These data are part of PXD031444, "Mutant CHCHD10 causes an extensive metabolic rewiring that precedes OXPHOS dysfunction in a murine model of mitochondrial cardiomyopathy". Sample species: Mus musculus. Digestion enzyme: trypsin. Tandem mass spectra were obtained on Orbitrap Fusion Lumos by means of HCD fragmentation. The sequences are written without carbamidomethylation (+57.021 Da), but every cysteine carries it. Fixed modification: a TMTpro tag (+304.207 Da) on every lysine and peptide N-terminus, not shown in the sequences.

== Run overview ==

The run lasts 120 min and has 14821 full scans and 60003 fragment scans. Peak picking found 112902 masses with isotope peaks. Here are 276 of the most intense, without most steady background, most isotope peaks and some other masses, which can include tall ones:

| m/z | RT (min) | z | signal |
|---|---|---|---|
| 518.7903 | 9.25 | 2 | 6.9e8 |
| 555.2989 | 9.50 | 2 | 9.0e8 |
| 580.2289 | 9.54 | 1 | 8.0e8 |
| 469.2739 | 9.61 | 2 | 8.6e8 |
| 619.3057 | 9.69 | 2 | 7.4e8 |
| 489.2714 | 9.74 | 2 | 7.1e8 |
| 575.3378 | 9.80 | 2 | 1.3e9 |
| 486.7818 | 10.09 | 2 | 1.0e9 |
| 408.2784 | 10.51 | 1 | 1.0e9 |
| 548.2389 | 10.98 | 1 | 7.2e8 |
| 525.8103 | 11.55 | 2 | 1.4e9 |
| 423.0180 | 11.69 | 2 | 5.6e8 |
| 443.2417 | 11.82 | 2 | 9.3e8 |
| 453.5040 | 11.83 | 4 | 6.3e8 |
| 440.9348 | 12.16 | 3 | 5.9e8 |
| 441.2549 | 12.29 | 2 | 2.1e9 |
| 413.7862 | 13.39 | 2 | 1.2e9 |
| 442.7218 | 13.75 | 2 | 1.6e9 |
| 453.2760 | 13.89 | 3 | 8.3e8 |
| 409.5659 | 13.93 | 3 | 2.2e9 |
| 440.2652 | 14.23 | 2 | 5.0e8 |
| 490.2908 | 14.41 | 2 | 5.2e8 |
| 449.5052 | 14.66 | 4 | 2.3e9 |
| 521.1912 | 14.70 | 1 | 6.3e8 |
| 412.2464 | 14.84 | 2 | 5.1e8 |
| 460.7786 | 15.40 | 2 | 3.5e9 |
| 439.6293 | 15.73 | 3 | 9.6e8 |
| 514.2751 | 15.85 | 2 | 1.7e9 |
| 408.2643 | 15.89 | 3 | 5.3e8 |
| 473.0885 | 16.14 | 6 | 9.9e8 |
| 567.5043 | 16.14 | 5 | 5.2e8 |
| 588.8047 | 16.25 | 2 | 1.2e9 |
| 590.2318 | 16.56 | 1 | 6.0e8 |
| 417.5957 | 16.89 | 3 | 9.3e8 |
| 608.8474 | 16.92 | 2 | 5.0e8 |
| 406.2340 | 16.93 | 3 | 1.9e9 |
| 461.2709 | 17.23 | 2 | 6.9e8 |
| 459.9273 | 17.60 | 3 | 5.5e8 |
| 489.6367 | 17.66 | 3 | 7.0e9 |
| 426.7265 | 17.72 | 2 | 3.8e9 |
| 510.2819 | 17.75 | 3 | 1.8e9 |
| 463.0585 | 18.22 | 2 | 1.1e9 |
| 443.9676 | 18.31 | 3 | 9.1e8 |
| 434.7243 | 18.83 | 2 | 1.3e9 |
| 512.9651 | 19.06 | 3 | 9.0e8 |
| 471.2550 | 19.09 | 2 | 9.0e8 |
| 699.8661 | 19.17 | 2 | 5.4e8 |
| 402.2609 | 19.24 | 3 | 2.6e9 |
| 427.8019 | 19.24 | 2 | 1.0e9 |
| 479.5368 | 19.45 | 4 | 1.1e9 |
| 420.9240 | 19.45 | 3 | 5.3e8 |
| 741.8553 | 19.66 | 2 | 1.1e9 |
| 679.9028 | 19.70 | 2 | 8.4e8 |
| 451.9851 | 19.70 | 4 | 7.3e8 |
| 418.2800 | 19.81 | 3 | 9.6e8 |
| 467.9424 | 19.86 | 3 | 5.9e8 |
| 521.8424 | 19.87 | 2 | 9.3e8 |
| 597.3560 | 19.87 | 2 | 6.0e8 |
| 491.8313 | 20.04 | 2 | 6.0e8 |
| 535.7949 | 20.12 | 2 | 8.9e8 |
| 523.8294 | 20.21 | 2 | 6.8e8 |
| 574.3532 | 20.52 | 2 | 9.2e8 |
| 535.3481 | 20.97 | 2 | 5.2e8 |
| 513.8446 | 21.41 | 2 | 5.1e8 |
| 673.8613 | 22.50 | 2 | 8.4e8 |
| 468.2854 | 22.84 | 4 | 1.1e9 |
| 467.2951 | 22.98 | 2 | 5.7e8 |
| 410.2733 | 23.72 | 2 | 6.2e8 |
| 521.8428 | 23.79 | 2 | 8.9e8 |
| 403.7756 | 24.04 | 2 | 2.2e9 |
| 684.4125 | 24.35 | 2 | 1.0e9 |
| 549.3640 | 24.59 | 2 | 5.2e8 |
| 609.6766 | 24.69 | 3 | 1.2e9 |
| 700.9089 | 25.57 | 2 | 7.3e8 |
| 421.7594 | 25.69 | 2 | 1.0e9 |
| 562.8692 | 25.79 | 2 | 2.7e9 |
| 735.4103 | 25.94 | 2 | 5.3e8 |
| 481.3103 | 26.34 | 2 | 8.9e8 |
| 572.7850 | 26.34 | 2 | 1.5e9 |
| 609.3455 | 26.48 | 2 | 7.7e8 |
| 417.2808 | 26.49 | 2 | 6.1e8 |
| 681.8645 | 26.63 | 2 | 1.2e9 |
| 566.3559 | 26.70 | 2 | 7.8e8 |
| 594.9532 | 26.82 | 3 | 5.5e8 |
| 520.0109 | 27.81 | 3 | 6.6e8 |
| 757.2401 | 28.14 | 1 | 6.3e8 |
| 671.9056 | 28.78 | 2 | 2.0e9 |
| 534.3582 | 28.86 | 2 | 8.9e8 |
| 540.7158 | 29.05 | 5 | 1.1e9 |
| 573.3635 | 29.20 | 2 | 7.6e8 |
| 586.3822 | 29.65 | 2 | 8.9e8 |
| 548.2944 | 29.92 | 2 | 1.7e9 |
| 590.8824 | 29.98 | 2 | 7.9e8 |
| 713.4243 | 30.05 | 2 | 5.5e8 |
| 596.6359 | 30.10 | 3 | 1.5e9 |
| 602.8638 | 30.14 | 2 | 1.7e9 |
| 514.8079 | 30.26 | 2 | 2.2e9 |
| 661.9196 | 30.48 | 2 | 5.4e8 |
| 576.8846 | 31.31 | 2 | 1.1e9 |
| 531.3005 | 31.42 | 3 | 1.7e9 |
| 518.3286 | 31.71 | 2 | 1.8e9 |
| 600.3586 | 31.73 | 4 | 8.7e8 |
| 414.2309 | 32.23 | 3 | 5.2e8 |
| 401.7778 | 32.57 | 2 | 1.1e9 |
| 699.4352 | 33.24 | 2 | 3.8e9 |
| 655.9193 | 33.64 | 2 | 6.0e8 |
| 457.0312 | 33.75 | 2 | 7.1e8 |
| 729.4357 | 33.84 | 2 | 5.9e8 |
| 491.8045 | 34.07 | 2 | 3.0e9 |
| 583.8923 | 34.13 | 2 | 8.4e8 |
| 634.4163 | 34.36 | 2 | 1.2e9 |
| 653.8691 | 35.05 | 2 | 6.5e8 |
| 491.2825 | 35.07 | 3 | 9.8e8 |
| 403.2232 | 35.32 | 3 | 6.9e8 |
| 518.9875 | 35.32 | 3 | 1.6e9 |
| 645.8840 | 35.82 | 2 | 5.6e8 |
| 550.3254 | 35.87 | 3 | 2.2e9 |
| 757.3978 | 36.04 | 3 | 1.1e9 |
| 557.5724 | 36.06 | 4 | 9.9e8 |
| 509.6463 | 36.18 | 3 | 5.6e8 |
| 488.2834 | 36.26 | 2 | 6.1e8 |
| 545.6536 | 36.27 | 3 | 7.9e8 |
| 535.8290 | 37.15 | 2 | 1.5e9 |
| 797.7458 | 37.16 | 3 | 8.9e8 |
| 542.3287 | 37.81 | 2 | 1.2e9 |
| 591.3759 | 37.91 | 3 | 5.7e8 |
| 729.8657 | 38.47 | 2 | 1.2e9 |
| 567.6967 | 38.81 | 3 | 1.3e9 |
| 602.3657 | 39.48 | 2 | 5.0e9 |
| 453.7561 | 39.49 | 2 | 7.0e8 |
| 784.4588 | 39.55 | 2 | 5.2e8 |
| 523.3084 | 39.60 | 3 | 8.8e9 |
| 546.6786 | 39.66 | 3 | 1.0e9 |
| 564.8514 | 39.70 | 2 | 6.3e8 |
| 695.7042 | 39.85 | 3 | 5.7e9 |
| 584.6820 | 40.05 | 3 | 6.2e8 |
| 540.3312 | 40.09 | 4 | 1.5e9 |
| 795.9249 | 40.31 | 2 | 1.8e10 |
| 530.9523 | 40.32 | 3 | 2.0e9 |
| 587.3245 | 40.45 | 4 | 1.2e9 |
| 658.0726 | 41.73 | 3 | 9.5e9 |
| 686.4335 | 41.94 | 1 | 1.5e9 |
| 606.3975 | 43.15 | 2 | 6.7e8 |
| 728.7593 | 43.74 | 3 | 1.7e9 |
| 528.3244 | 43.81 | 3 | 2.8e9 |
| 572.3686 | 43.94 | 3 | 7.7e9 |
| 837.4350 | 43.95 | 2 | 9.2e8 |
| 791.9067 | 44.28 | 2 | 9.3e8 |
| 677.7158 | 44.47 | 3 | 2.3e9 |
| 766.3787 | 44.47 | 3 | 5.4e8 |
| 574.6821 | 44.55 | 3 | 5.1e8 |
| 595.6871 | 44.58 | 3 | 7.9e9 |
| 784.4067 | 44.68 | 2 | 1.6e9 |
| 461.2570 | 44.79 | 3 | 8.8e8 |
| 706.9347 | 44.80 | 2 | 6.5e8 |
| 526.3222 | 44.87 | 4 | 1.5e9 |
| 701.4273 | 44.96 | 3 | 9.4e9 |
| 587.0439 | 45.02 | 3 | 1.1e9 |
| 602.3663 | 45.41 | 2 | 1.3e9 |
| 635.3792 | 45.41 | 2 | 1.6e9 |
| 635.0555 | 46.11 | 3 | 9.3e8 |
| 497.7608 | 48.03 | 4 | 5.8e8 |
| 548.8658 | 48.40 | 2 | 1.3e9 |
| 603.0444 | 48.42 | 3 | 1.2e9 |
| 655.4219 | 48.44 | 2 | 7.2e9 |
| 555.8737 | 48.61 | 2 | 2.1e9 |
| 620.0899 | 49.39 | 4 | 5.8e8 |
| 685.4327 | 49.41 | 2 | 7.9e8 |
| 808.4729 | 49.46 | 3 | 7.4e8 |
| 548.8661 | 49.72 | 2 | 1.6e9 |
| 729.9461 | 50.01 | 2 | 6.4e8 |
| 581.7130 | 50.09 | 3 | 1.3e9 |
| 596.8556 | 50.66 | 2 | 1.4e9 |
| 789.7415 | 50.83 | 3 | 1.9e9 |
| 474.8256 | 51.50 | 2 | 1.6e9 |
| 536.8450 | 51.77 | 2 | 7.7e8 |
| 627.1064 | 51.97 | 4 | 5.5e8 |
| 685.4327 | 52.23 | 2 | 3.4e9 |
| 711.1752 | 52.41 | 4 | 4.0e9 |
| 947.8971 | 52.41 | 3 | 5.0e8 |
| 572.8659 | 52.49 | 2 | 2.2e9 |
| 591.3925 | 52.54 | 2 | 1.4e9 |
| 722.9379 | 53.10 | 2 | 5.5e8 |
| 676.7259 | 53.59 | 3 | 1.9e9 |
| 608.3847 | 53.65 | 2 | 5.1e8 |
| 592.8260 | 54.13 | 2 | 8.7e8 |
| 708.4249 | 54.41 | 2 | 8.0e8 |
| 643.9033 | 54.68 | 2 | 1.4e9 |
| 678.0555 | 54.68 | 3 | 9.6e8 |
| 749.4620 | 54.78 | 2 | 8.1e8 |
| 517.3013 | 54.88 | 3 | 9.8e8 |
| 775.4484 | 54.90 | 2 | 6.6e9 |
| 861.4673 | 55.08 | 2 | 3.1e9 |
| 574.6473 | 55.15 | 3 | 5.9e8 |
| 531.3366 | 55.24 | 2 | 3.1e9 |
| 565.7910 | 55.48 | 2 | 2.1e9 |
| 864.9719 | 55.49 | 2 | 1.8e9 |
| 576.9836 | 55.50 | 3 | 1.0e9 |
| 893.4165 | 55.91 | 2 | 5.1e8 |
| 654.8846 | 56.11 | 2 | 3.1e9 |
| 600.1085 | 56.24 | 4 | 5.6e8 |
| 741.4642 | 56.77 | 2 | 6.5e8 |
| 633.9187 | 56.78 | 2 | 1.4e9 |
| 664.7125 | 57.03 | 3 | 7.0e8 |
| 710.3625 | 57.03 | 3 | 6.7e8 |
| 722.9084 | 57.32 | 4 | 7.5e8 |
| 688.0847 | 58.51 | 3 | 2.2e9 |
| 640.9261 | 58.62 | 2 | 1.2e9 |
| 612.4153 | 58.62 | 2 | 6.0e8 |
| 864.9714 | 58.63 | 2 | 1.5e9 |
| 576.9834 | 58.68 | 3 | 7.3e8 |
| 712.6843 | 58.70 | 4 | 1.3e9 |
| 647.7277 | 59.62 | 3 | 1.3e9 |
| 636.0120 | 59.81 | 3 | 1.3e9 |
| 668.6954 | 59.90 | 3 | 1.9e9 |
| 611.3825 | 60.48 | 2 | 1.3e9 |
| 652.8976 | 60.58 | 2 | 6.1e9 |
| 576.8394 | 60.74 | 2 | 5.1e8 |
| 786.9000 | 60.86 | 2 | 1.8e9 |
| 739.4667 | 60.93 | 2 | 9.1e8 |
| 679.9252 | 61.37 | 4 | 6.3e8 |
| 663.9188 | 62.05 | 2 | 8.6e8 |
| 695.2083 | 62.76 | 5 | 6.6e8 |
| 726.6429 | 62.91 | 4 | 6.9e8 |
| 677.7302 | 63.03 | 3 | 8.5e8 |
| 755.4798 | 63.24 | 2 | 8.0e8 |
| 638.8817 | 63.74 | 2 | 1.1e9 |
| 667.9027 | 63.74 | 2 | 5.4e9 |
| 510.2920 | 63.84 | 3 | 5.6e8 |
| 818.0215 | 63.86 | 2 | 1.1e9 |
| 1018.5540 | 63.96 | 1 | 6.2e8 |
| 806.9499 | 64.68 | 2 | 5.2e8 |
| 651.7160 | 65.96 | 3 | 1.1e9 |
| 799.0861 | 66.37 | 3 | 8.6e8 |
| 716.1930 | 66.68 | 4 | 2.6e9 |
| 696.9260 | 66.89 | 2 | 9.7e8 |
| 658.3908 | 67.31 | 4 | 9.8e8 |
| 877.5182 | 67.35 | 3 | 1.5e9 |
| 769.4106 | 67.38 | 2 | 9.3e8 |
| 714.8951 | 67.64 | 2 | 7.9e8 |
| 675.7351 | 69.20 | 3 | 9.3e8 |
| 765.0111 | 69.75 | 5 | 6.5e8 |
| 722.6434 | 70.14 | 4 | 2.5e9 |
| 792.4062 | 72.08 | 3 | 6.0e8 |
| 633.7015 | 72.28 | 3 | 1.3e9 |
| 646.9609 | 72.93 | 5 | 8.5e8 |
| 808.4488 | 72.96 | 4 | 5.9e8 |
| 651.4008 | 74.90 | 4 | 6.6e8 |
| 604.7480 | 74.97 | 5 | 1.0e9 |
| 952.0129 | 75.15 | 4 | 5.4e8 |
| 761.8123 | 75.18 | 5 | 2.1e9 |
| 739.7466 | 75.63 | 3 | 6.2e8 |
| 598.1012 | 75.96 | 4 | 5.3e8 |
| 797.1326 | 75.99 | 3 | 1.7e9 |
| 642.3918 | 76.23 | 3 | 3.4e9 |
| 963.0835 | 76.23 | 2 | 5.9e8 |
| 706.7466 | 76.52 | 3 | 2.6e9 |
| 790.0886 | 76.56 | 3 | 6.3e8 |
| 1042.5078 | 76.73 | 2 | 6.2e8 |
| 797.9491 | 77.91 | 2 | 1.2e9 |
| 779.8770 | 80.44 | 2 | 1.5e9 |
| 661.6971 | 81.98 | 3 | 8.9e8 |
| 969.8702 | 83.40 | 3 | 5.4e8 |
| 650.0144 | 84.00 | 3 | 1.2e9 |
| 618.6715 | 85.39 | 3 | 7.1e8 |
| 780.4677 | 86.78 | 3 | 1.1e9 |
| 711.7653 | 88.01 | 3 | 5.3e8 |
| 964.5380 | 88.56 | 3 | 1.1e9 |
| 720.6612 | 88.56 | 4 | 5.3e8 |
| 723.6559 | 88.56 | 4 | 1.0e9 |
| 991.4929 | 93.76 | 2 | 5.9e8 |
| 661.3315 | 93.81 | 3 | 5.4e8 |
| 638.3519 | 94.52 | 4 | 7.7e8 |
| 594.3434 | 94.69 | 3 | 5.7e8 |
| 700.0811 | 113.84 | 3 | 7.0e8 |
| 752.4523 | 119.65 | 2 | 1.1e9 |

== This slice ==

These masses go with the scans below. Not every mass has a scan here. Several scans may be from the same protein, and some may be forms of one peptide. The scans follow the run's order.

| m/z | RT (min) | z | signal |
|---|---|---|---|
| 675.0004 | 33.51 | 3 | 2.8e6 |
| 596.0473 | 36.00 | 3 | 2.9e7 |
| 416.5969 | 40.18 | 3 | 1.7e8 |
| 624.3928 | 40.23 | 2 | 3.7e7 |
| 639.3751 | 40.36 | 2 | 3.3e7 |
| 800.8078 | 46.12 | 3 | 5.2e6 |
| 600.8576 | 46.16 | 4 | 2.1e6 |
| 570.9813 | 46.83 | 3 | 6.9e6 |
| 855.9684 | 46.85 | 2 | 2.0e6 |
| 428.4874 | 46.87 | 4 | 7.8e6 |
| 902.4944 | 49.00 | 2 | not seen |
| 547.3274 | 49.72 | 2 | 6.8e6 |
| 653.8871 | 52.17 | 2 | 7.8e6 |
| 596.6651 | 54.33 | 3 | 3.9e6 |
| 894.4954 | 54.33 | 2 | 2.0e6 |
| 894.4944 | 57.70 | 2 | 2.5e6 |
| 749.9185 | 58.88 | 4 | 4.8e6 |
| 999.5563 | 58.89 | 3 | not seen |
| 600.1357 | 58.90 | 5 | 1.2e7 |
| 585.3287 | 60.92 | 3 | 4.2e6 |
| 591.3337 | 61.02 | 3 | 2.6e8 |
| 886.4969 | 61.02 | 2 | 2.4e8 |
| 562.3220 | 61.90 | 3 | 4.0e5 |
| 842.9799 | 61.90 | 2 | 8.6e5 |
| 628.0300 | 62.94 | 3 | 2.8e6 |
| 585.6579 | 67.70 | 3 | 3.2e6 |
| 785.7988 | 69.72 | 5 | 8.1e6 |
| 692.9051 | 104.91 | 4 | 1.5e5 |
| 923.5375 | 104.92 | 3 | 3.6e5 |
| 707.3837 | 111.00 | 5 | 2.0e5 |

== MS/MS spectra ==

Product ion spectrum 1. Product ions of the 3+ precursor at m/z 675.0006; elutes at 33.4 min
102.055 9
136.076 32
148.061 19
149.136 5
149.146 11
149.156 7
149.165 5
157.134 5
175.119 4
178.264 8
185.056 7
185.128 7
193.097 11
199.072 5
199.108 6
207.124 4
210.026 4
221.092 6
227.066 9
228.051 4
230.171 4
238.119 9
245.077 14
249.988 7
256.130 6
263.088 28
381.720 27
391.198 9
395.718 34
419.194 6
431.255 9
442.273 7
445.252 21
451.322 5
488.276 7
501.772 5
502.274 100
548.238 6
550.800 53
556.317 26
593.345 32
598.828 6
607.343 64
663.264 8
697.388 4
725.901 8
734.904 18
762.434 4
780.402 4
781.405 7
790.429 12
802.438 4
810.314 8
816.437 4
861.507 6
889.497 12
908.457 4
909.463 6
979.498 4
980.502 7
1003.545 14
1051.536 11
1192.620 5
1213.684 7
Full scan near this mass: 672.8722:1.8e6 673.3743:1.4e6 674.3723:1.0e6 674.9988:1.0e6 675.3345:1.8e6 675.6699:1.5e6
Identified fragments: 102.055 (immonium E), 136.076 (immonium Y), 148.061 (y(1)), 193.097 (internal GY-CO), 199.108 (internal PT), 221.092 (internal GY), 238.119 (internal PTG-H2O), 245.077 (y(2)-H2O), 256.130 (internal PTG), 263.088 (y(2)), 395.718 (b(4)++), 419.194 (internal PTGY), 442.273 (b(1)), 445.252 (b(5)++), 502.274 (b(6)++), 548.238 (internal PTGYE), 550.800 (b(7)++), 556.317 (b(2)), 598.828 (b(8)-NH3++), 607.343 (b(8)++), 663.264 (internal PTGYED), 697.388 (b(10)-H2O++), 725.901 (b(11)-H2O++), 734.904 (b(11)++), 762.434 (a(4)), 790.429 (b(4)), 810.314 (y(7)), 816.437 (b(12)++), 861.507 (a(5)), 889.497 (b(5)), 1003.545 (b(6)), 1213.684 (b(8))
Match: HNPHVNPLPTGYEDE
Estimated probability: 0.99

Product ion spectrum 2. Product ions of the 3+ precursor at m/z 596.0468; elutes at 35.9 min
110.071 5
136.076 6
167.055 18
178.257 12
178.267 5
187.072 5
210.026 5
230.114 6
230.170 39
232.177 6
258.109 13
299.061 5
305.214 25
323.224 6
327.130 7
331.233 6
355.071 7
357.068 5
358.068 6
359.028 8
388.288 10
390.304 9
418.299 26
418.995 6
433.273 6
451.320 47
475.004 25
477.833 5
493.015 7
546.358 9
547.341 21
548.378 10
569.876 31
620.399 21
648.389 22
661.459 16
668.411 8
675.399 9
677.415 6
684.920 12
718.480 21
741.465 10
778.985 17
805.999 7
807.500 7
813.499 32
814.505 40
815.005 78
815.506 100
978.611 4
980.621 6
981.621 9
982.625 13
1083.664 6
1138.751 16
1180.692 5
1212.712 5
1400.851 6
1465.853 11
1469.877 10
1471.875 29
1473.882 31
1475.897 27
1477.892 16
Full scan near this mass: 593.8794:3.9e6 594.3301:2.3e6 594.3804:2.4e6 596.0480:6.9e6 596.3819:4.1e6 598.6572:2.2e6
Identified fragments: 305.214 (whole tag), 390.304 (a(1)), 418.299 (b(1)), 451.320 (y(1)), 477.833 (y(3)++), 547.341 (b(2)), 569.876 (y(5)++), 620.399 (y(6)++), 648.389 (b(3)), 668.411 (b(7)++), 684.920 (y(7)++), 1138.751 (y(5))
Match: LETPSAKK
Estimated probability: 0.98

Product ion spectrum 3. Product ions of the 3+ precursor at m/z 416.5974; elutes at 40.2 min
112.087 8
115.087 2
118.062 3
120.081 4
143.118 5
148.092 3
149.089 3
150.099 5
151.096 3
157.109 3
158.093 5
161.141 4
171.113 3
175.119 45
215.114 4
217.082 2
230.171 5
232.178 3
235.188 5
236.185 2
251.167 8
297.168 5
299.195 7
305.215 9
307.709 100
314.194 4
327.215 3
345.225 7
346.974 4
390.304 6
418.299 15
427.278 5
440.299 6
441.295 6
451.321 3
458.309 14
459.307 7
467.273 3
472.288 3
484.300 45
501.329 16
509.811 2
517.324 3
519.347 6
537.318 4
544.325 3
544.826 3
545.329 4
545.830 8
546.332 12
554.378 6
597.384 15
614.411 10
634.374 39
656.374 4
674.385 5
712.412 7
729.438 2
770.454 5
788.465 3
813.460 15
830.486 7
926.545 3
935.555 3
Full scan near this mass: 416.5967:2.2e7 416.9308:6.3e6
Identified fragments: 112.087 (immonium R-NH3), 143.118 (internal IG-CO), 157.109 (y(1)-H2O), 158.093 (y(1)-NH3), 171.113 (internal IG), 175.119 (y(1)), 217.082 (internal TD), 251.167 (y(4)++), 299.195 (y(5)-NH3++), 305.215 (whole tag), 307.709 (y(5)++), 314.194 (y(2)-NH3), 327.215 (internal GIR), 390.304 (a(1)), 418.299 (b(1)), 427.278 (y(3)-NH3), 440.299 (internal IGIR), 484.300 (y(4)-NH3), 501.329 (y(4)), 519.347 (b(2)), 597.384 (y(5)-NH3), 614.411 (y(5)), 634.374 (b(3)), 712.412 (y(6)-NH3), 729.438 (y(6)), 813.460 (y(7)-NH3), 830.486 (y(7))
Match: LTDIGIRR
Estimated probability: 0.99

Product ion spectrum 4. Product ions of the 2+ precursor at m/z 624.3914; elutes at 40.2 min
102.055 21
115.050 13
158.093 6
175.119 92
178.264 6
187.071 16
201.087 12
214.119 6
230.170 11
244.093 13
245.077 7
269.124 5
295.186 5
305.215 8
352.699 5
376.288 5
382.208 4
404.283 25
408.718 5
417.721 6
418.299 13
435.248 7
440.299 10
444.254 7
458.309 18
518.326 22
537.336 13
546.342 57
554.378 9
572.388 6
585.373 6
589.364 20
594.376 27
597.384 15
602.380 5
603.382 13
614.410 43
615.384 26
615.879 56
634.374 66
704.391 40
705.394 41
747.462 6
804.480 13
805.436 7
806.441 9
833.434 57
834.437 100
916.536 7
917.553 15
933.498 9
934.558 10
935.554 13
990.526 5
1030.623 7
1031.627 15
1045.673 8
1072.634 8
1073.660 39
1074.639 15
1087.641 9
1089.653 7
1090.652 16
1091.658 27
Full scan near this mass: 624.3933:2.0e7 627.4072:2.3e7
Same neutral mass as scan 3, at another charge and at about the same time. The peaks in common include that scan's b(1), b(3), y(1) and y(5).
Identified fragments: 158.093 (y(1)-NH3), 175.119 (y(1)), 305.215 (whole tag), 418.299 (b(1)), 440.299 (internal IGIR), 537.336 (b(7)++), 597.384 (y(5)-NH3), 614.410 (y(5)), 615.384 (precursor-H2O++), 615.879 (precursor-NH3++), 634.374 (b(3)), 747.462 (b(4)), 804.480 (b(5)), 1045.673 (a(7)), 1073.660 (b(7))
Match: LTDIGIRR
Estimated probability: 0.99

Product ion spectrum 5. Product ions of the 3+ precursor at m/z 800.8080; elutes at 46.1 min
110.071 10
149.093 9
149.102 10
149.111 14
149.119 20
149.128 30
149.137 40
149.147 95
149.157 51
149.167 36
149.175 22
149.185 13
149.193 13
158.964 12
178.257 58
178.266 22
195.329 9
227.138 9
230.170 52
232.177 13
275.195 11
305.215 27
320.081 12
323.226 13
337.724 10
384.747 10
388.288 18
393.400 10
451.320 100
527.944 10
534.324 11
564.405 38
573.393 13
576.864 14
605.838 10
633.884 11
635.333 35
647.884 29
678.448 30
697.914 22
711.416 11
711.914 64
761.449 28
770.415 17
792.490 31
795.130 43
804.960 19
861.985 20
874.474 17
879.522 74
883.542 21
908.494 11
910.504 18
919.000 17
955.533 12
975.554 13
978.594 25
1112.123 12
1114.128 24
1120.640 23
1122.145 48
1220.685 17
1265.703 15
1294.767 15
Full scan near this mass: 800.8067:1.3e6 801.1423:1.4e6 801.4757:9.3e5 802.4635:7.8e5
Identified fragments: 305.215 (whole tag), 451.320 (y(1)), 534.324 (b(4)++), 564.405 (y(2)), 635.333 (b(3)), 647.884 (b(6)++), 678.448 (y(3)), 711.914 (b(7)++), 761.449 (b(8)++), 792.490 (y(4)), 795.130 (precursor-NH3+++), 804.960 (b(9)++), 861.985 (b(10)++), 879.522 (y(5)), 883.542 (y(10)++), 910.504 (b(11)-NH3++), 919.000 (b(11)++), 975.554 (b(12)++), 978.594 (y(6)), 1220.685 (y(8)), 1294.767 (b(6))
Match: SQDKLNQVSNNIK
Estimated probability: 0.99

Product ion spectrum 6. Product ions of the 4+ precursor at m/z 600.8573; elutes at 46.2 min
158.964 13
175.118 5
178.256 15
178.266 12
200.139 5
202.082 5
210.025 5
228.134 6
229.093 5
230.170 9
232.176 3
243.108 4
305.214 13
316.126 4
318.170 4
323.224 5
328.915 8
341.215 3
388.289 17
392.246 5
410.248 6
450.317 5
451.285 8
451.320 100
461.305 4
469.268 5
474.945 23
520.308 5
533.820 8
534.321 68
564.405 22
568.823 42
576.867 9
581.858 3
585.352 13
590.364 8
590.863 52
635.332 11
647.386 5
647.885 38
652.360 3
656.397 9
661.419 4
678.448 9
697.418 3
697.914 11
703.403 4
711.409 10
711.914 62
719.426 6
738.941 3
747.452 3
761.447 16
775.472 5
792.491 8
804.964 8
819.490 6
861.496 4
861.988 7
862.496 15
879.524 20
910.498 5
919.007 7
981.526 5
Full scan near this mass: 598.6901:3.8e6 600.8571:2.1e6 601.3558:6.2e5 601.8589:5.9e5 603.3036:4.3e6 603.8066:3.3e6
Same neutral mass as scan 5, at another charge and at about the same time. Shared peaks include scan 5's b(9)++, b(10)++, b(11)++, y(1), y(2), y(3), y(4) and y(5).
Identified fragments: 200.139 (internal LN-CO), 202.082 (internal SN), 228.134 (internal LN), 229.093 (internal NN), 243.108 (internal NQ), 305.214 (whole tag), 316.126 (internal SNN), 392.246 (b(1)), 451.320 (y(1)), 520.308 (b(2)), 534.321 (b(4)++), 564.405 (y(2)), 581.858 (b(5)-H2O++), 590.863 (b(5)++), 635.332 (b(3)), 647.885 (b(6)++), 661.419 (y(3)-NH3), 678.448 (y(3)), 703.403 (b(7)-NH3++), 711.914 (b(7)++), 761.447 (b(8)++), 792.491 (y(4)), 804.964 (b(9)++), 861.988 (b(10)++), 862.496 (y(5)-NH3), 879.524 (y(5)), 910.498 (b(11)-NH3++), 919.007 (b(11)++)
Match: SQDKLNQVSNNIK
Estimated probability: 0.99

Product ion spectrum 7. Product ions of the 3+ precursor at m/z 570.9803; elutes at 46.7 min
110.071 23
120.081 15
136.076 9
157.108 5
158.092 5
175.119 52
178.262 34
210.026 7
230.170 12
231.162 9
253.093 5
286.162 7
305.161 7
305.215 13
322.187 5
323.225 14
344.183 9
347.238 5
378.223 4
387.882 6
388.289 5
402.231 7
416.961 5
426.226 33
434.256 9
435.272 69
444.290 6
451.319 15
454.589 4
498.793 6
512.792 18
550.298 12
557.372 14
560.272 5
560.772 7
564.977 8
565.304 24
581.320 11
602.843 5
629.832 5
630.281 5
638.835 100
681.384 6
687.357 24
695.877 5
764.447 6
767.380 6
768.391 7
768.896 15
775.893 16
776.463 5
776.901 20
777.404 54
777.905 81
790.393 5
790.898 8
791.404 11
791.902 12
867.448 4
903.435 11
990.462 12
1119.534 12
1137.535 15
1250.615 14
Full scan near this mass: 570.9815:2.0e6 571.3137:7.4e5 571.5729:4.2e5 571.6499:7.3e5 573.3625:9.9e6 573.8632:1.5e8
Identified fragments: 110.071 (immonium H), 120.081 (immonium F), 157.108 (y(1)-H2O), 158.092 (y(1)-NH3), 175.119 (y(1)), 231.162 (b(1)++), 253.093 (internal HD), 305.161 (y(2)-NH3), 305.215 (whole tag), 322.187 (y(2)), 344.183 (y(5)++), 435.272 (y(3)), 512.792 (b(6)++), 550.298 (y(4)), 557.372 (b(2)-NH3), 564.977 (precursor-H2O+++), 565.304 (precursor-NH3+++), 581.320 (b(7)++), 629.832 (b(8)-H2O++), 638.835 (b(8)++), 687.357 (y(5)), 903.435 (y(7)), 990.462 (y(8)), 1119.534 (y(9)-H2O), 1137.535 (y(9)), 1250.615 (y(10))
Match: RIFSSEHDIFR
Estimated probability: 0.99

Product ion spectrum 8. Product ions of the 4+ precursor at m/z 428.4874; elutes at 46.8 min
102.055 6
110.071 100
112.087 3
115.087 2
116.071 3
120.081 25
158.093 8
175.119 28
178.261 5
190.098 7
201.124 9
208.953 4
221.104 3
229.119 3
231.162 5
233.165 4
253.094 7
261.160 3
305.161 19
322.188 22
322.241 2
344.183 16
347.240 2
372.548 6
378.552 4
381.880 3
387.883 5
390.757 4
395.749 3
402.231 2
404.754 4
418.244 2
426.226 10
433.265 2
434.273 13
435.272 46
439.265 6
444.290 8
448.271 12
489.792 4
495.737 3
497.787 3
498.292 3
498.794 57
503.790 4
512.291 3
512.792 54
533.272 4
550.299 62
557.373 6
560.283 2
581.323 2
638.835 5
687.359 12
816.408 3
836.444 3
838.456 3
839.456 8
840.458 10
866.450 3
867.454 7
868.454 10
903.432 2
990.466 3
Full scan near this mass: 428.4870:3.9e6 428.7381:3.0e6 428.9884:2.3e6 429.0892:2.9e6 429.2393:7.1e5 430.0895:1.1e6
Same neutral mass as scan 7, at another charge and at about the same time. Shared peaks include scan 7's y(1), y(2), y(3), y(4), y(5), y(5)++, y(7) and y(8).
Identified fragments: 102.055 (immonium E), 110.071 (immonium H), 112.087 (immonium R-NH3), 120.081 (immonium F), 158.093 (y(1)-NH3), 175.119 (y(1)), 201.124 (internal DI-CO), 229.119 (internal DI), 231.162 (b(1)++), 233.165 (internal IF-CO), 253.094 (internal HD), 261.160 (internal IF), 305.161 (y(2)-NH3), 322.188 (y(2)), 344.183 (y(5)++), 387.883 (b(7)+++), 395.749 (b(4)-H2O++), 404.754 (b(4)++), 418.244 (y(3)-NH3), 426.226 (b(8)+++), 435.272 (y(3)), 439.265 (b(5)-H2O++), 448.271 (b(5)++), 495.737 (y(8)++), 503.790 (b(6)-H2O++), 512.792 (b(6)++), 533.272 (y(4)-NH3), 550.299 (y(4)), 557.373 (b(2)-NH3), 581.323 (b(7)++), 638.835 (b(8)++), 687.359 (y(5)), 816.408 (y(6)), 903.432 (y(7)), 990.466 (y(8))
Match: RIFSSEHDIFR
Estimated probability: 0.99

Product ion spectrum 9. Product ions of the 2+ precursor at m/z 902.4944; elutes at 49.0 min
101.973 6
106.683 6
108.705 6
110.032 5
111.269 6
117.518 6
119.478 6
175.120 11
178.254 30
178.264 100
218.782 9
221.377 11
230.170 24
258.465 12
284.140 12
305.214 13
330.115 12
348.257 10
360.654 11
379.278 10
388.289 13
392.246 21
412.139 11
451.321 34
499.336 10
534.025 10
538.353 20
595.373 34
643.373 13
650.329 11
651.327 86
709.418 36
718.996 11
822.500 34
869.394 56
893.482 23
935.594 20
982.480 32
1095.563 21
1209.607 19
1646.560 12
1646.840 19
Identified fragments: 305.214 (whole tag), 392.246 (b(1)), 451.321 (y(1)), 538.353 (y(2)), 595.373 (y(3)), 651.327 (b(4)), 709.418 (y(4)), 822.500 (y(5)), 869.394 (b(5)), 893.482 (precursor-H2O++), 982.480 (b(6)), 1095.563 (b(7)), 1209.607 (b(8))
Match: SGSDW[Dioxidation]ILNGSK
Estimated probability: 0.90

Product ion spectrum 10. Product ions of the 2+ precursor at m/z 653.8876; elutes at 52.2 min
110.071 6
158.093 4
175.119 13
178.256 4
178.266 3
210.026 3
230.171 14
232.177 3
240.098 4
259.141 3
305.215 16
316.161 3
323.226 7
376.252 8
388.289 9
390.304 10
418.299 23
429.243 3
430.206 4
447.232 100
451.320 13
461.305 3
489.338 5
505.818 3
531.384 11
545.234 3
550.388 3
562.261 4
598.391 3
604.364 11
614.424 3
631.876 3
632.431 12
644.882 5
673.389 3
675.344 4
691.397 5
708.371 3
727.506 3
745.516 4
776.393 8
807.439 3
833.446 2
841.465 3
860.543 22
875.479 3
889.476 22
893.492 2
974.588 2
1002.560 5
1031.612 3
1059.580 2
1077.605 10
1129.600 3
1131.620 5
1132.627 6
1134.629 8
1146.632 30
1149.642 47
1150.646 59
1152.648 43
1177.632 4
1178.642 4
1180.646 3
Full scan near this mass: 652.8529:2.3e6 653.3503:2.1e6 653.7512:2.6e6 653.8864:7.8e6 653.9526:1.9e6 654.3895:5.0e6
Identified fragments: 158.093 (y(1)-NH3), 175.119 (y(1)), 259.141 (y(2)-NH3), 305.215 (whole tag), 316.161 (y(3)-NH3), 390.304 (a(1)), 418.299 (b(1)), 430.206 (y(5)-NH3), 447.232 (y(5)), 531.384 (b(2)), 545.234 (y(6)-NH3), 562.261 (y(6)), 614.424 (b(3)-H2O), 632.431 (b(3)), 644.882 (precursor-H2O++), 675.344 (y(7)), 727.506 (b(4)-H2O), 745.516 (b(4)), 776.393 (y(8)), 860.543 (b(5)), 889.476 (y(9)), 974.588 (b(7)), 1031.612 (b(8))
Match: ILTIDGGGTR
Estimated probability: 0.99

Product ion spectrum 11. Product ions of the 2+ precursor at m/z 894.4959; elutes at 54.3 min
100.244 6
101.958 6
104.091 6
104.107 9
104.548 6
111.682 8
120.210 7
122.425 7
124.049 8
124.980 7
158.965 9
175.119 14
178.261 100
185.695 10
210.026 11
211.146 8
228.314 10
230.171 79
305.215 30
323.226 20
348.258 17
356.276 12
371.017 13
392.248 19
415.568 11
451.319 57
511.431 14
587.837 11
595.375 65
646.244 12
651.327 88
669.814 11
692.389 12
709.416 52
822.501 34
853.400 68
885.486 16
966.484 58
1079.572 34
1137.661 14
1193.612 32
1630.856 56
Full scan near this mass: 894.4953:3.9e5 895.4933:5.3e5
Compared with scan 9, the neutral mass is about 16.00 Da lighter. Shared peaks include that scan's b(1), b(4), y(1), y(3), y(4) and y(5). Shifted by that mass: that scan's b(5) to 853.400, b(6) to 966.484, b(7) to 1079.572, b(8) to 1193.612.
Identified fragments: 305.215 (whole tag), 392.248 (b(1)), 451.319 (y(1)), 595.375 (y(3)), 651.327 (b(4)), 692.389 (y(4)-NH3), 709.416 (y(4)), 822.501 (y(5)), 853.400 (b(5)), 885.486 (precursor-H2O++), 966.484 (b(6)), 1079.572 (b(7)), 1137.661 (y(7)), 1193.612 (b(8))
Match: SGSDW[Oxidation]ILNGSK
Estimated probability: 0.90

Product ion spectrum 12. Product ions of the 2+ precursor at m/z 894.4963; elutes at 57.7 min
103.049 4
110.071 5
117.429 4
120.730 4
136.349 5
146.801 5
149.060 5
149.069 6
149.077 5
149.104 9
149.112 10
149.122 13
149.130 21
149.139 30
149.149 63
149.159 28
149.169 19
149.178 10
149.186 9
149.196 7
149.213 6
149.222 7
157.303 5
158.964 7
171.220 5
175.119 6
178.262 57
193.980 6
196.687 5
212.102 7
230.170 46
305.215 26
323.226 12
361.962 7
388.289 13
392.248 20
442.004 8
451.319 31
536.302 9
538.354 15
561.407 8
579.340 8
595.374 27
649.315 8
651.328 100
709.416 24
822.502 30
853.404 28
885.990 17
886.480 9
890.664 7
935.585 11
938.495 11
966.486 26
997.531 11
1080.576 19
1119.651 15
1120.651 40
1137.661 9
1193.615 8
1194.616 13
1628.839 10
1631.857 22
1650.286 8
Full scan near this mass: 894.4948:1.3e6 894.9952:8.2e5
Same precursor as scan 11, but 3 min later. Recurring here: that scan's b(5), b(6), b(8), y(1), y(3), y(4), y(5) and y(7).
Identified fragments: 305.215 (whole tag), 392.248 (b(1)), 451.319 (y(1)), 536.302 (b(3)), 538.354 (y(2)), 595.374 (y(3)), 651.328 (b(4)), 709.416 (y(4)), 822.502 (y(5)), 853.404 (b(5)), 935.585 (y(6)), 938.495 (a(6)), 966.486 (b(6)), 1119.651 (y(7)-H2O), 1137.661 (y(7)), 1193.615 (b(8))
Match: SGSDW[Oxidation]ILNGSK
Estimated probability: 0.90

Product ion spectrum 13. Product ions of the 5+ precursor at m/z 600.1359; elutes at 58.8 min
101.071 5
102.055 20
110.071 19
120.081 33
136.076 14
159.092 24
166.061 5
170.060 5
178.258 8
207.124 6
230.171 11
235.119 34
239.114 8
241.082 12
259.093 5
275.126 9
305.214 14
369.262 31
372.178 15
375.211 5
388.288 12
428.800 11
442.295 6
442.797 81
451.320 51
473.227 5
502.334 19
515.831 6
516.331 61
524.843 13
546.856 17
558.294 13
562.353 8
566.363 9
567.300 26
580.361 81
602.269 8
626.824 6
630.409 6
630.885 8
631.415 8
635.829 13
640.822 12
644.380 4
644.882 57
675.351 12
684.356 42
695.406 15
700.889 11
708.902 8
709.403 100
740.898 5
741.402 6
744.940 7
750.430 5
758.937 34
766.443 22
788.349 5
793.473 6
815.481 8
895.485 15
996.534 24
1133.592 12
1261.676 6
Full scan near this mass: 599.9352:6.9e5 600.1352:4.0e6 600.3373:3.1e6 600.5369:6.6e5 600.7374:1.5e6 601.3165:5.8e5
Identified fragments: 101.071 (immonium Q), 102.055 (immonium E), 110.071 (immonium H), 120.081 (immonium F), 159.092 (immonium W), 207.124 (internal PH-CO), 235.119 (internal PH), 239.114 (internal HT), 241.082 (internal EE-H2O), 259.093 (internal EE), 275.126 (internal HH), 305.214 (whole tag), 369.262 (b(1)++), 372.178 (internal PHH), 375.211 (y(3)-NH3++), 442.797 (b(2)++), 451.320 (y(1)), 473.227 (internal PHHT), 516.331 (b(3)++), 558.294 (y(6)-H2O++), 562.353 (y(2)-H2O), 567.300 (y(6)++), 580.361 (y(2)), 602.269 (internal PHHTE), 626.824 (y(7)-H2O++), 635.829 (y(7)++), 644.882 (b(5)++), 675.351 (y(8)-H2O++), 684.356 (y(8)++), 700.889 (b(6)-NH3++), 709.403 (b(6)++), 740.898 (y(9)++), 741.402 (y(9)++ isotope), 750.430 (b(7)-NH3++), 758.937 (b(7)++), 766.443 (y(3)), 788.349 (internal PHHTEW), 815.481 (b(8)++), 895.485 (y(4)), 996.534 (y(5)), 1133.592 (y(6))
Match: KFFQEEVIPHHTEWEK
Estimated probability: 0.99

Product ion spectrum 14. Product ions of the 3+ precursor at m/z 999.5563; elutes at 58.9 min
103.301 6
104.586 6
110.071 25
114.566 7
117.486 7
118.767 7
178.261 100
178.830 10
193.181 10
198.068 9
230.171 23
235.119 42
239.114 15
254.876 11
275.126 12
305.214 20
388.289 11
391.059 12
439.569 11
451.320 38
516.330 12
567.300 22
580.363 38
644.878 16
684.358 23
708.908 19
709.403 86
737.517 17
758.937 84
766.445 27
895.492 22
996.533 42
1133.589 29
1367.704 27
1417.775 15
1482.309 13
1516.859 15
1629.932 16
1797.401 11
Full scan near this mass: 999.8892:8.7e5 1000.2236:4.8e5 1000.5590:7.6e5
Same neutral mass as scan 13, at another charge and at about the same time. The peaks in common include scan 13's y(1), y(2), y(3), y(4), y(5), y(6), y(6)++ and y(8)++.
Identified fragments: 110.071 (immonium H), 235.119 (internal PH), 239.114 (internal HT), 275.126 (internal HH), 305.214 (whole tag), 451.320 (y(1)), 516.330 (b(3)++), 567.300 (y(6)++), 580.363 (y(2)), 644.878 (b(5)++), 684.358 (y(8)++), 709.403 (b(6)++), 737.517 (b(1)), 758.937 (b(7)++), 766.445 (y(3)), 895.492 (y(4)), 996.533 (y(5)), 1133.589 (y(6)), 1367.704 (y(8)), 1516.859 (b(7)), 1629.932 (b(8))
Match: KFFQEEVIPHHTEWEK
Estimated probability: 0.99

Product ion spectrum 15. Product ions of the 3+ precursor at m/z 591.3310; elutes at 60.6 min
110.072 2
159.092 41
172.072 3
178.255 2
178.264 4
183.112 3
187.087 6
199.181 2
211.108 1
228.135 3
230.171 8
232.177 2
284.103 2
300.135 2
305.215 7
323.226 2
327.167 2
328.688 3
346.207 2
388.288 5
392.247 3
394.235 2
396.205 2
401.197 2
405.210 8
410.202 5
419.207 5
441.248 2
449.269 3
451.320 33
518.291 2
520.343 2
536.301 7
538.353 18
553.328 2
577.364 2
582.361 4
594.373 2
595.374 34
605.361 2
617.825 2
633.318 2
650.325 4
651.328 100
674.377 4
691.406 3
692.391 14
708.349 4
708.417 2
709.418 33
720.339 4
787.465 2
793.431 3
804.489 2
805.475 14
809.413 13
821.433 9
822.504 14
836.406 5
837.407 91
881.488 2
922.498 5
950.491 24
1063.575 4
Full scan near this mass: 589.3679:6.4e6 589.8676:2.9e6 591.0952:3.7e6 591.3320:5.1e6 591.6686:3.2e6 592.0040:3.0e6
Against scan 11, the neutral mass is about 16.01 Da lighter. Recurring here: that scan's b(1), b(4), y(1), y(3), y(4) and y(5). Moved by the same mass: scan 11's b(5) to 837.407, b(6) to 950.491, b(7) to 1063.575.
Identified fragments: 159.092 (immonium W), 172.072 (internal NG), 228.135 (internal LN), 305.215 (whole tag), 346.207 (y(4)-H2O++), 392.247 (b(1)), 449.269 (b(2)), 451.320 (y(1)), 518.291 (b(3)-H2O), 520.343 (y(2)-H2O), 536.301 (b(3)), 538.353 (y(2)), 577.364 (y(3)-H2O), 595.374 (y(3)), 633.318 (b(4)-H2O), 651.328 (b(4)), 691.406 (y(4)-H2O), 692.391 (y(4)-NH3), 709.418 (y(4)), 804.489 (y(5)-H2O), 805.475 (y(5)-NH3), 809.413 (a(5)), 822.504 (y(5)), 837.407 (b(5)), 922.498 (a(6)), 950.491 (b(6)), 1063.575 (b(7))
Match: SGSDWILNGSK
Estimated probability: 0.99

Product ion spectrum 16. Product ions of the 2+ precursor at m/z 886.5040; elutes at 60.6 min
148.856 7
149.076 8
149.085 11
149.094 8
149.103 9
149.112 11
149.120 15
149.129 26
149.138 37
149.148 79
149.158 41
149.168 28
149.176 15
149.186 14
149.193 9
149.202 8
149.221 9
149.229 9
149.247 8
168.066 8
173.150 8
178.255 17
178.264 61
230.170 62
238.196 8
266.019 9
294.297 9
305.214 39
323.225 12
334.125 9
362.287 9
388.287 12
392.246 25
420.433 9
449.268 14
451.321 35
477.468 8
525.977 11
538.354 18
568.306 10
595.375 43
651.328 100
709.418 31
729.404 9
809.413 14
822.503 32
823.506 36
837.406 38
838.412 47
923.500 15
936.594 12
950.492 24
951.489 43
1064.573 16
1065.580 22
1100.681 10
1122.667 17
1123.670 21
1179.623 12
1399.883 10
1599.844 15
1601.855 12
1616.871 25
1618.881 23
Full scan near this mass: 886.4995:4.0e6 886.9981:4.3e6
Same neutral mass as scan 15, at another charge and at about the same time. The peaks in common include scan 15's b(4), b(5), b(6), y(1), y(2), y(3), y(4) and y(5).
Identified fragments: 305.214 (whole tag), 392.246 (b(1)), 449.268 (b(2)), 451.321 (y(1)), 538.354 (y(2)), 595.375 (y(3)), 651.328 (b(4)), 709.418 (y(4)), 809.413 (a(5)), 822.503 (y(5)), 837.406 (b(5)), 950.492 (b(6))
Match: SGSDWILNGSK
Estimated probability: 0.90

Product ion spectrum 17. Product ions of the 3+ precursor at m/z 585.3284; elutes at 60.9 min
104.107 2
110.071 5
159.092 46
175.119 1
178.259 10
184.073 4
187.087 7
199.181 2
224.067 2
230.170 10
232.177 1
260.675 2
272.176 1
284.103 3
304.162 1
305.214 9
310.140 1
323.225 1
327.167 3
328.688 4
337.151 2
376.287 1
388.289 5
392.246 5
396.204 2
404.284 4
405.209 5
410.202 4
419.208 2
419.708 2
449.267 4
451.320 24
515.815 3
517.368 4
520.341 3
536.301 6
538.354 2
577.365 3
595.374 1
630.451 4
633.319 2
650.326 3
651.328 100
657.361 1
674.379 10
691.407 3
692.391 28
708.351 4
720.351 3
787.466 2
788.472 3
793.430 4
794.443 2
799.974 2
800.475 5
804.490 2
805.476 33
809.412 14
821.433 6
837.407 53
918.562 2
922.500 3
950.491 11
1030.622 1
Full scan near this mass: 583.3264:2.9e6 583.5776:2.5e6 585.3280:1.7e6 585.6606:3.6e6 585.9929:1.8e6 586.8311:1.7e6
Identified fragments: none
Match: none found

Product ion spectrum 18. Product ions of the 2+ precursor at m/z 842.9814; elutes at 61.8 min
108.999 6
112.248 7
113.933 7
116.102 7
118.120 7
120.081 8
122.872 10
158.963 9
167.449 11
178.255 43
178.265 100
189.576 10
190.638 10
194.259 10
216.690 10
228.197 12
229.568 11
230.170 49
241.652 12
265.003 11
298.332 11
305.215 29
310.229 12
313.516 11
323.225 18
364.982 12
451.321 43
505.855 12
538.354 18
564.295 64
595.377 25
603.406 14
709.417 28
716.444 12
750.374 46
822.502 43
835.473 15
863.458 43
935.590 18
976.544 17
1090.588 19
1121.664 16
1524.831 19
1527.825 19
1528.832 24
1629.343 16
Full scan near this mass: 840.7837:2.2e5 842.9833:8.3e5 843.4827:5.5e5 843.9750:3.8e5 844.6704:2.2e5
Against scan 15, the neutral mass is about 87.02 Da lighter. Shared peaks include that scan's y(1), y(2), y(3), y(4) and y(5). Shifted by that mass: that scan's b(4) to 564.295 (b(3) here), b(5) to 750.374 (b(4) here), b(6) to 863.458 (b(5) here), b(7) to 976.544 (b(6) here).
Identified fragments: 305.215 (whole tag), 451.321 (y(1)), 538.354 (y(2)), 564.295 (b(3)), 595.377 (y(3)), 709.417 (y(4)), 750.374 (b(4)), 822.502 (y(5)), 863.458 (b(5)), 935.590 (y(6)), 976.544 (b(6)), 1090.588 (b(7)), 1121.664 (y(7))
Match: GSDWILNGSK
Estimated probability: 0.99

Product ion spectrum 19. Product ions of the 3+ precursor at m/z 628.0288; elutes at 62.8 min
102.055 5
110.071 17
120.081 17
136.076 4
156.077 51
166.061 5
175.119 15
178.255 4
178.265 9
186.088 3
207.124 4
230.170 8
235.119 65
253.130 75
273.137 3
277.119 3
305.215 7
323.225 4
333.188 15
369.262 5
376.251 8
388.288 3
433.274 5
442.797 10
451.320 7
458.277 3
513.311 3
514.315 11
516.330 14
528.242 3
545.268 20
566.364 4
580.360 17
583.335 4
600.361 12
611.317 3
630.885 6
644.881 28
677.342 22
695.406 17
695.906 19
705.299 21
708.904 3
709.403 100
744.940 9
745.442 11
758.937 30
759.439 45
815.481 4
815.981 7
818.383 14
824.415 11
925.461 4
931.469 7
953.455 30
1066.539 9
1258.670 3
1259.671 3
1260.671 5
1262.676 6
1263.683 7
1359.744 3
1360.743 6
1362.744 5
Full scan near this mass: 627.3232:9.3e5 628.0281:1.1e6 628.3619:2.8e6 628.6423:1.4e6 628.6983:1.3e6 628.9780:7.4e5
Against scan 13, the neutral mass is about 1114.58 Da lighter. Shared peaks include that scan's b(1)++, b(2)++, b(3)++, b(5)++, b(6)++, b(7)++ and b(8)++.
Identified fragments: 102.055 (immonium E), 110.071 (immonium H), 120.081 (immonium F), 156.077 (y(1)), 235.119 (y(2)-H2O), 253.130 (y(2)), 305.215 (whole tag), 369.262 (b(1)++), 442.797 (b(2)++), 516.330 (b(3)++), 580.360 (b(4)++), 644.881 (b(5)++), 709.403 (b(6)++), 758.937 (b(7)++), 759.439 (b(7)++ isotope), 815.481 (b(8)++), 815.981 (b(8)++ isotope)
Match: KFFQEEVIPH
Estimated probability: 0.99

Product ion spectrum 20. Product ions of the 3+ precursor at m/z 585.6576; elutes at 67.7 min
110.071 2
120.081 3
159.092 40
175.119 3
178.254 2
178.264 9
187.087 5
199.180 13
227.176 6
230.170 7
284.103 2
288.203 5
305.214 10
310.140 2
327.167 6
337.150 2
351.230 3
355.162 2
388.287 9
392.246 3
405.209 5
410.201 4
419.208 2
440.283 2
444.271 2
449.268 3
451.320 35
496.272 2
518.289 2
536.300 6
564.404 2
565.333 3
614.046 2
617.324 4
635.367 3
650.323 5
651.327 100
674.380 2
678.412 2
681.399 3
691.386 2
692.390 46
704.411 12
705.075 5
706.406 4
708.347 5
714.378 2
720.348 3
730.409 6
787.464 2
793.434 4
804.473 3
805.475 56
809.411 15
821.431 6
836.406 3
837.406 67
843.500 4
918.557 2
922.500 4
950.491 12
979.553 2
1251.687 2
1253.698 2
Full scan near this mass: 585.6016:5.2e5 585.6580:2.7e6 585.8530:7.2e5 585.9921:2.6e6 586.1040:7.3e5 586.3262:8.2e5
Relative to scan 15, the neutral mass is about 17.02 Da lighter. The peaks in common include that scan's b(1), b(2), b(3), b(4), b(5), b(6) and y(1). Moved by the same mass: that scan's y(4) to 692.390, y(5) to 805.475.
Identified fragments: 159.092 (immonium W), 199.180 (internal IL-CO), 227.176 (internal IL), 305.214 (whole tag), 355.162 (internal LN[Ammonia-loss]GS), 392.246 (b(1)), 449.268 (b(2)), 451.320 (y(1)), 518.289 (b(3)-H2O), 536.300 (b(3)), 651.327 (b(4)), 674.380 (y(4)-H2O), 692.390 (y(4)), 787.464 (y(5)-H2O), 805.475 (y(5)), 809.411 (a(5)), 837.406 (b(5)), 918.557 (y(6)), 922.500 (a(6)), 950.491 (b(6))
Match: SGSDWILN[Ammonia-loss]GSK
Estimated probability: 0.70

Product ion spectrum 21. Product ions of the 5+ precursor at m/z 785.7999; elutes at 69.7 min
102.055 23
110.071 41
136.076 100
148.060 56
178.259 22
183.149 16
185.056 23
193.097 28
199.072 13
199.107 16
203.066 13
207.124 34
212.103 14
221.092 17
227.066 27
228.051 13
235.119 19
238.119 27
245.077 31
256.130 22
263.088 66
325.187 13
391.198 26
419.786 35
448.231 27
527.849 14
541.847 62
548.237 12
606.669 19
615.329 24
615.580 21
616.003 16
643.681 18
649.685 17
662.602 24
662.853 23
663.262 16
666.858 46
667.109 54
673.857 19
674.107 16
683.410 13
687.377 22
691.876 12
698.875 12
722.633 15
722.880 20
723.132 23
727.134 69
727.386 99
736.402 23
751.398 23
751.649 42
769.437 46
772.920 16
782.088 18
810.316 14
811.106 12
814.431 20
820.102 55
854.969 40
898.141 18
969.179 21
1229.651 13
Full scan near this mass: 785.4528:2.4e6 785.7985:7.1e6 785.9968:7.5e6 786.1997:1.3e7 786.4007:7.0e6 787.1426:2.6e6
Against scan 1, this peptide measures about 1901.98 Da heavier. Recurring here: that scan's y(1), y(2) and y(7).
Identified fragments: 102.055 (immonium E), 110.071 (immonium H), 136.076 (immonium Y), 148.060 (y(1)), 238.119 (internal PTG-H2O), 245.077 (y(2)-H2O), 256.130 (internal PTG), 263.088 (y(2)), 325.187 (internal NPL), 419.786 (b(2)++), 448.231 (internal NPHV), 541.847 (b(4)++), 548.237 (internal PTGYE), 616.003 (b(11)+++), 649.685 (b(12)+++), 663.262 (internal PTGYED), 683.410 (b(6)++), 687.377 (b(13)+++), 736.402 (b(14)+++), 769.437 (b(8)++), 782.088 (b(15)+++), 810.316 (y(7)), 820.102 (b(16)+++), 854.969 (b(10)++), 898.141 (b(18)+++), 969.179 (b(20)+++), 1229.651 (b(16)++)
Match: TKPFPWGDGNHTLFHNPHVNPLPTGYEDE
Estimated probability: 0.99

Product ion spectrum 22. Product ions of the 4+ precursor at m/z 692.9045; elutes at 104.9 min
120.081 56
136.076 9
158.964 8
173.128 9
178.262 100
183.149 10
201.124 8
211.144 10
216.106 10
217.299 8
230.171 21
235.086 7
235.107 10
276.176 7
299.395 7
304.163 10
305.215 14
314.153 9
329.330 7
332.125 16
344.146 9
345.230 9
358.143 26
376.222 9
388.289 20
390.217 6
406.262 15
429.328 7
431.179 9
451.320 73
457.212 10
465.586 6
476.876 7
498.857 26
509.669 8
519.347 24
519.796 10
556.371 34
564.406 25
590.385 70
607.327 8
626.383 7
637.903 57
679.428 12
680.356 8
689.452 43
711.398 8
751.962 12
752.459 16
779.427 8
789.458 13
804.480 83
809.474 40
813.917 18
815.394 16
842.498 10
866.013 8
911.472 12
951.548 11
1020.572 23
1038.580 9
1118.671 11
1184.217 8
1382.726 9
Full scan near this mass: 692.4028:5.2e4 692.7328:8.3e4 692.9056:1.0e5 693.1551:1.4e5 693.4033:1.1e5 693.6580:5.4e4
Identified fragments: 120.081 (immonium F), 136.076 (immonium Y), 173.128 (internal SL-CO), 201.124 (internal SL), 235.107 (internal FS), 305.215 (whole tag), 344.146 (internal LDD), 406.262 (b(1)), 431.179 (internal SLDD), 451.320 (y(1)), 498.857 (y(3)++), 519.347 (b(2)), 556.371 (y(4)++), 564.406 (y(2)), 590.385 (b(3)), 637.903 (y(5)++), 689.452 (b(4)), 711.398 (internal YDK), 751.962 (y(7)++), 752.459 (y(7)++ isotope), 804.480 (b(5)), 809.474 (y(8)++), 866.013 (y(9)++), 951.548 (b(6)), 1020.572 (b(7)-H2O), 1038.580 (b(7))
Match: TIAVDFSLDDIYDKIK
Estimated probability: 0.99

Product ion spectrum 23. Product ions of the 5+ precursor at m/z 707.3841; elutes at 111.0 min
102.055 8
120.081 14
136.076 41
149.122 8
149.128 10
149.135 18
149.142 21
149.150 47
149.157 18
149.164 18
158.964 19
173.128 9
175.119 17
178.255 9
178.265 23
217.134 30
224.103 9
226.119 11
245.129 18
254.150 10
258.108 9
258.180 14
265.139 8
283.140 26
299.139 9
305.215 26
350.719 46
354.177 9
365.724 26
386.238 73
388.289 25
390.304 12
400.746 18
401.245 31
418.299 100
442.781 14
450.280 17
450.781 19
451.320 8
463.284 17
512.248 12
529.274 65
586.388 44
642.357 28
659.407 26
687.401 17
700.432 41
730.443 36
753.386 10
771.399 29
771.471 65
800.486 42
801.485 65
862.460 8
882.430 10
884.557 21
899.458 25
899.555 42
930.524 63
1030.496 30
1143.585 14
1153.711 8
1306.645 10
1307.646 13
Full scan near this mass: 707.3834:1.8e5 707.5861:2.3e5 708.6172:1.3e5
Identified fragments: 102.055 (immonium E), 120.081 (immonium F), 136.076 (immonium Y), 175.119 (y(1)), 265.139 (y(4)++), 283.140 (internal PAN), 305.215 (whole tag), 354.177 (internal PANA), 390.304 (a(1)), 418.299 (b(1)), 512.248 (y(4)-NH3), 529.274 (y(4)), 586.388 (b(3)), 642.357 (y(5)), 700.432 (b(4)), 753.386 (y(6)-H2O), 771.399 (y(6)), 771.471 (b(5)), 882.430 (y(7)-NH3), 884.557 (b(6)), 899.458 (y(7)), 1030.496 (y(8)), 1143.585 (y(9)), 1306.645 (y(10)), 1307.646 (y(10) isotope)
Match: LPANALLGEENKGFYYLMQELPQER as its M+1 isotope
Estimated probability: 0.95

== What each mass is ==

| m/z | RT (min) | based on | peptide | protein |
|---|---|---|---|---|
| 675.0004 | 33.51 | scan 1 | HNPHVNPLPTGYEDE | Cox6a1 |
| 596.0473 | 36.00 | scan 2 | LETPSAKK | Acadl |
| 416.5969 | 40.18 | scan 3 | LTDIGIRR | a variant or close relative of Acadl |
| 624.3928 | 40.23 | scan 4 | LTDIGIRR | a variant or close relative of Acadl |
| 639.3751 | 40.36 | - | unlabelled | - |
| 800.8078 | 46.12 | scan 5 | SQDKLNQVSNNIK | Hsd17b12 |
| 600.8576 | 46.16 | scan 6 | SQDKLNQVSNNIK | Hsd17b12 |
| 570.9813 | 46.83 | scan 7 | RIFSSEHDIFR | Acadl |
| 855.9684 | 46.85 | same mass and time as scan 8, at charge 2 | RIFSSEHDIFR | Acadl |
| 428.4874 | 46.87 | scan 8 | RIFSSEHDIFR | Acadl |
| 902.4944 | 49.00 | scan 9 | SGSDW[Dioxidation]ILNGSK | Acadl |
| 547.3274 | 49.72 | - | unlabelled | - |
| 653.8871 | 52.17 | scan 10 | ILTIDGGGTR | Pnpla8 |
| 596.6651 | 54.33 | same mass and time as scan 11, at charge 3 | SGSDW[Oxidation]ILNGSK | Acadl |
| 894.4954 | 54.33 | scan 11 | SGSDW[Oxidation]ILNGSK | Acadl |
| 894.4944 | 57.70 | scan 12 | SGSDW[Oxidation]ILNGSK | Acadl |
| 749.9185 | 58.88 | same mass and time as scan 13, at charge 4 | KFFQEEVIPHHTEWEK | Acadl |
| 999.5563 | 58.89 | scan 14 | KFFQEEVIPHHTEWEK | Acadl |
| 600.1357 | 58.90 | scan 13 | KFFQEEVIPHHTEWEK | Acadl |
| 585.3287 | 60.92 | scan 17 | unlabelled | - |
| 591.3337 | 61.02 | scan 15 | SGSDWILNGSK | Acadl |
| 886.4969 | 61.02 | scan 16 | SGSDWILNGSK | Acadl |
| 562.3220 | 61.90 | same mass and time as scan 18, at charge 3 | GSDWILNGSK | Acadl |
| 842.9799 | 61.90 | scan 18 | GSDWILNGSK | Acadl |
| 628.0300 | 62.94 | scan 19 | KFFQEEVIPH | Acadl |
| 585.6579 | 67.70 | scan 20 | SGSDWILN[Ammonia-loss]GSK (uncertain) | Acadl, if the peptide is right |
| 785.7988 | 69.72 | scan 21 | TKPFPWGDGNHTLFHNPHVNPLPTGYEDE | Cox6a1 |
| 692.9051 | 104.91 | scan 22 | TIAVDFSLDDIYDKIK | Hsd17b12 |
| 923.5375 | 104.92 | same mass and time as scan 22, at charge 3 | TIAVDFSLDDIYDKIK | Hsd17b12 |
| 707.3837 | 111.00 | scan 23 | LPANALLGEENKGFYYLMQELPQER as its M+1 isotope | Acadl |

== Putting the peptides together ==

- Scans 1 and 21: 2 peptides of Cytochrome c oxidase subunit 6A1, mitochondrial (Cox6a1, P43024). These scans cover residues 83-111 of its 111 residues.
- Scans 2, 3, 4, 7, 8, 9, 11, 12, 13, 14, 15, 16, 18, 19 and 23: 8 peptides of Long-chain specific acyl-CoA dehydrogenase, mitochondrial (Acadl, P51174) or of its close relatives. Scan 20 may belong here too.
- Scans 5, 6 and 22: 2 peptides of Very-long-chain 3-oxoacyl-CoA reductase (Hsd17b12, O70503). These scans cover residues 83-95 and 104-119 of its 312 residues.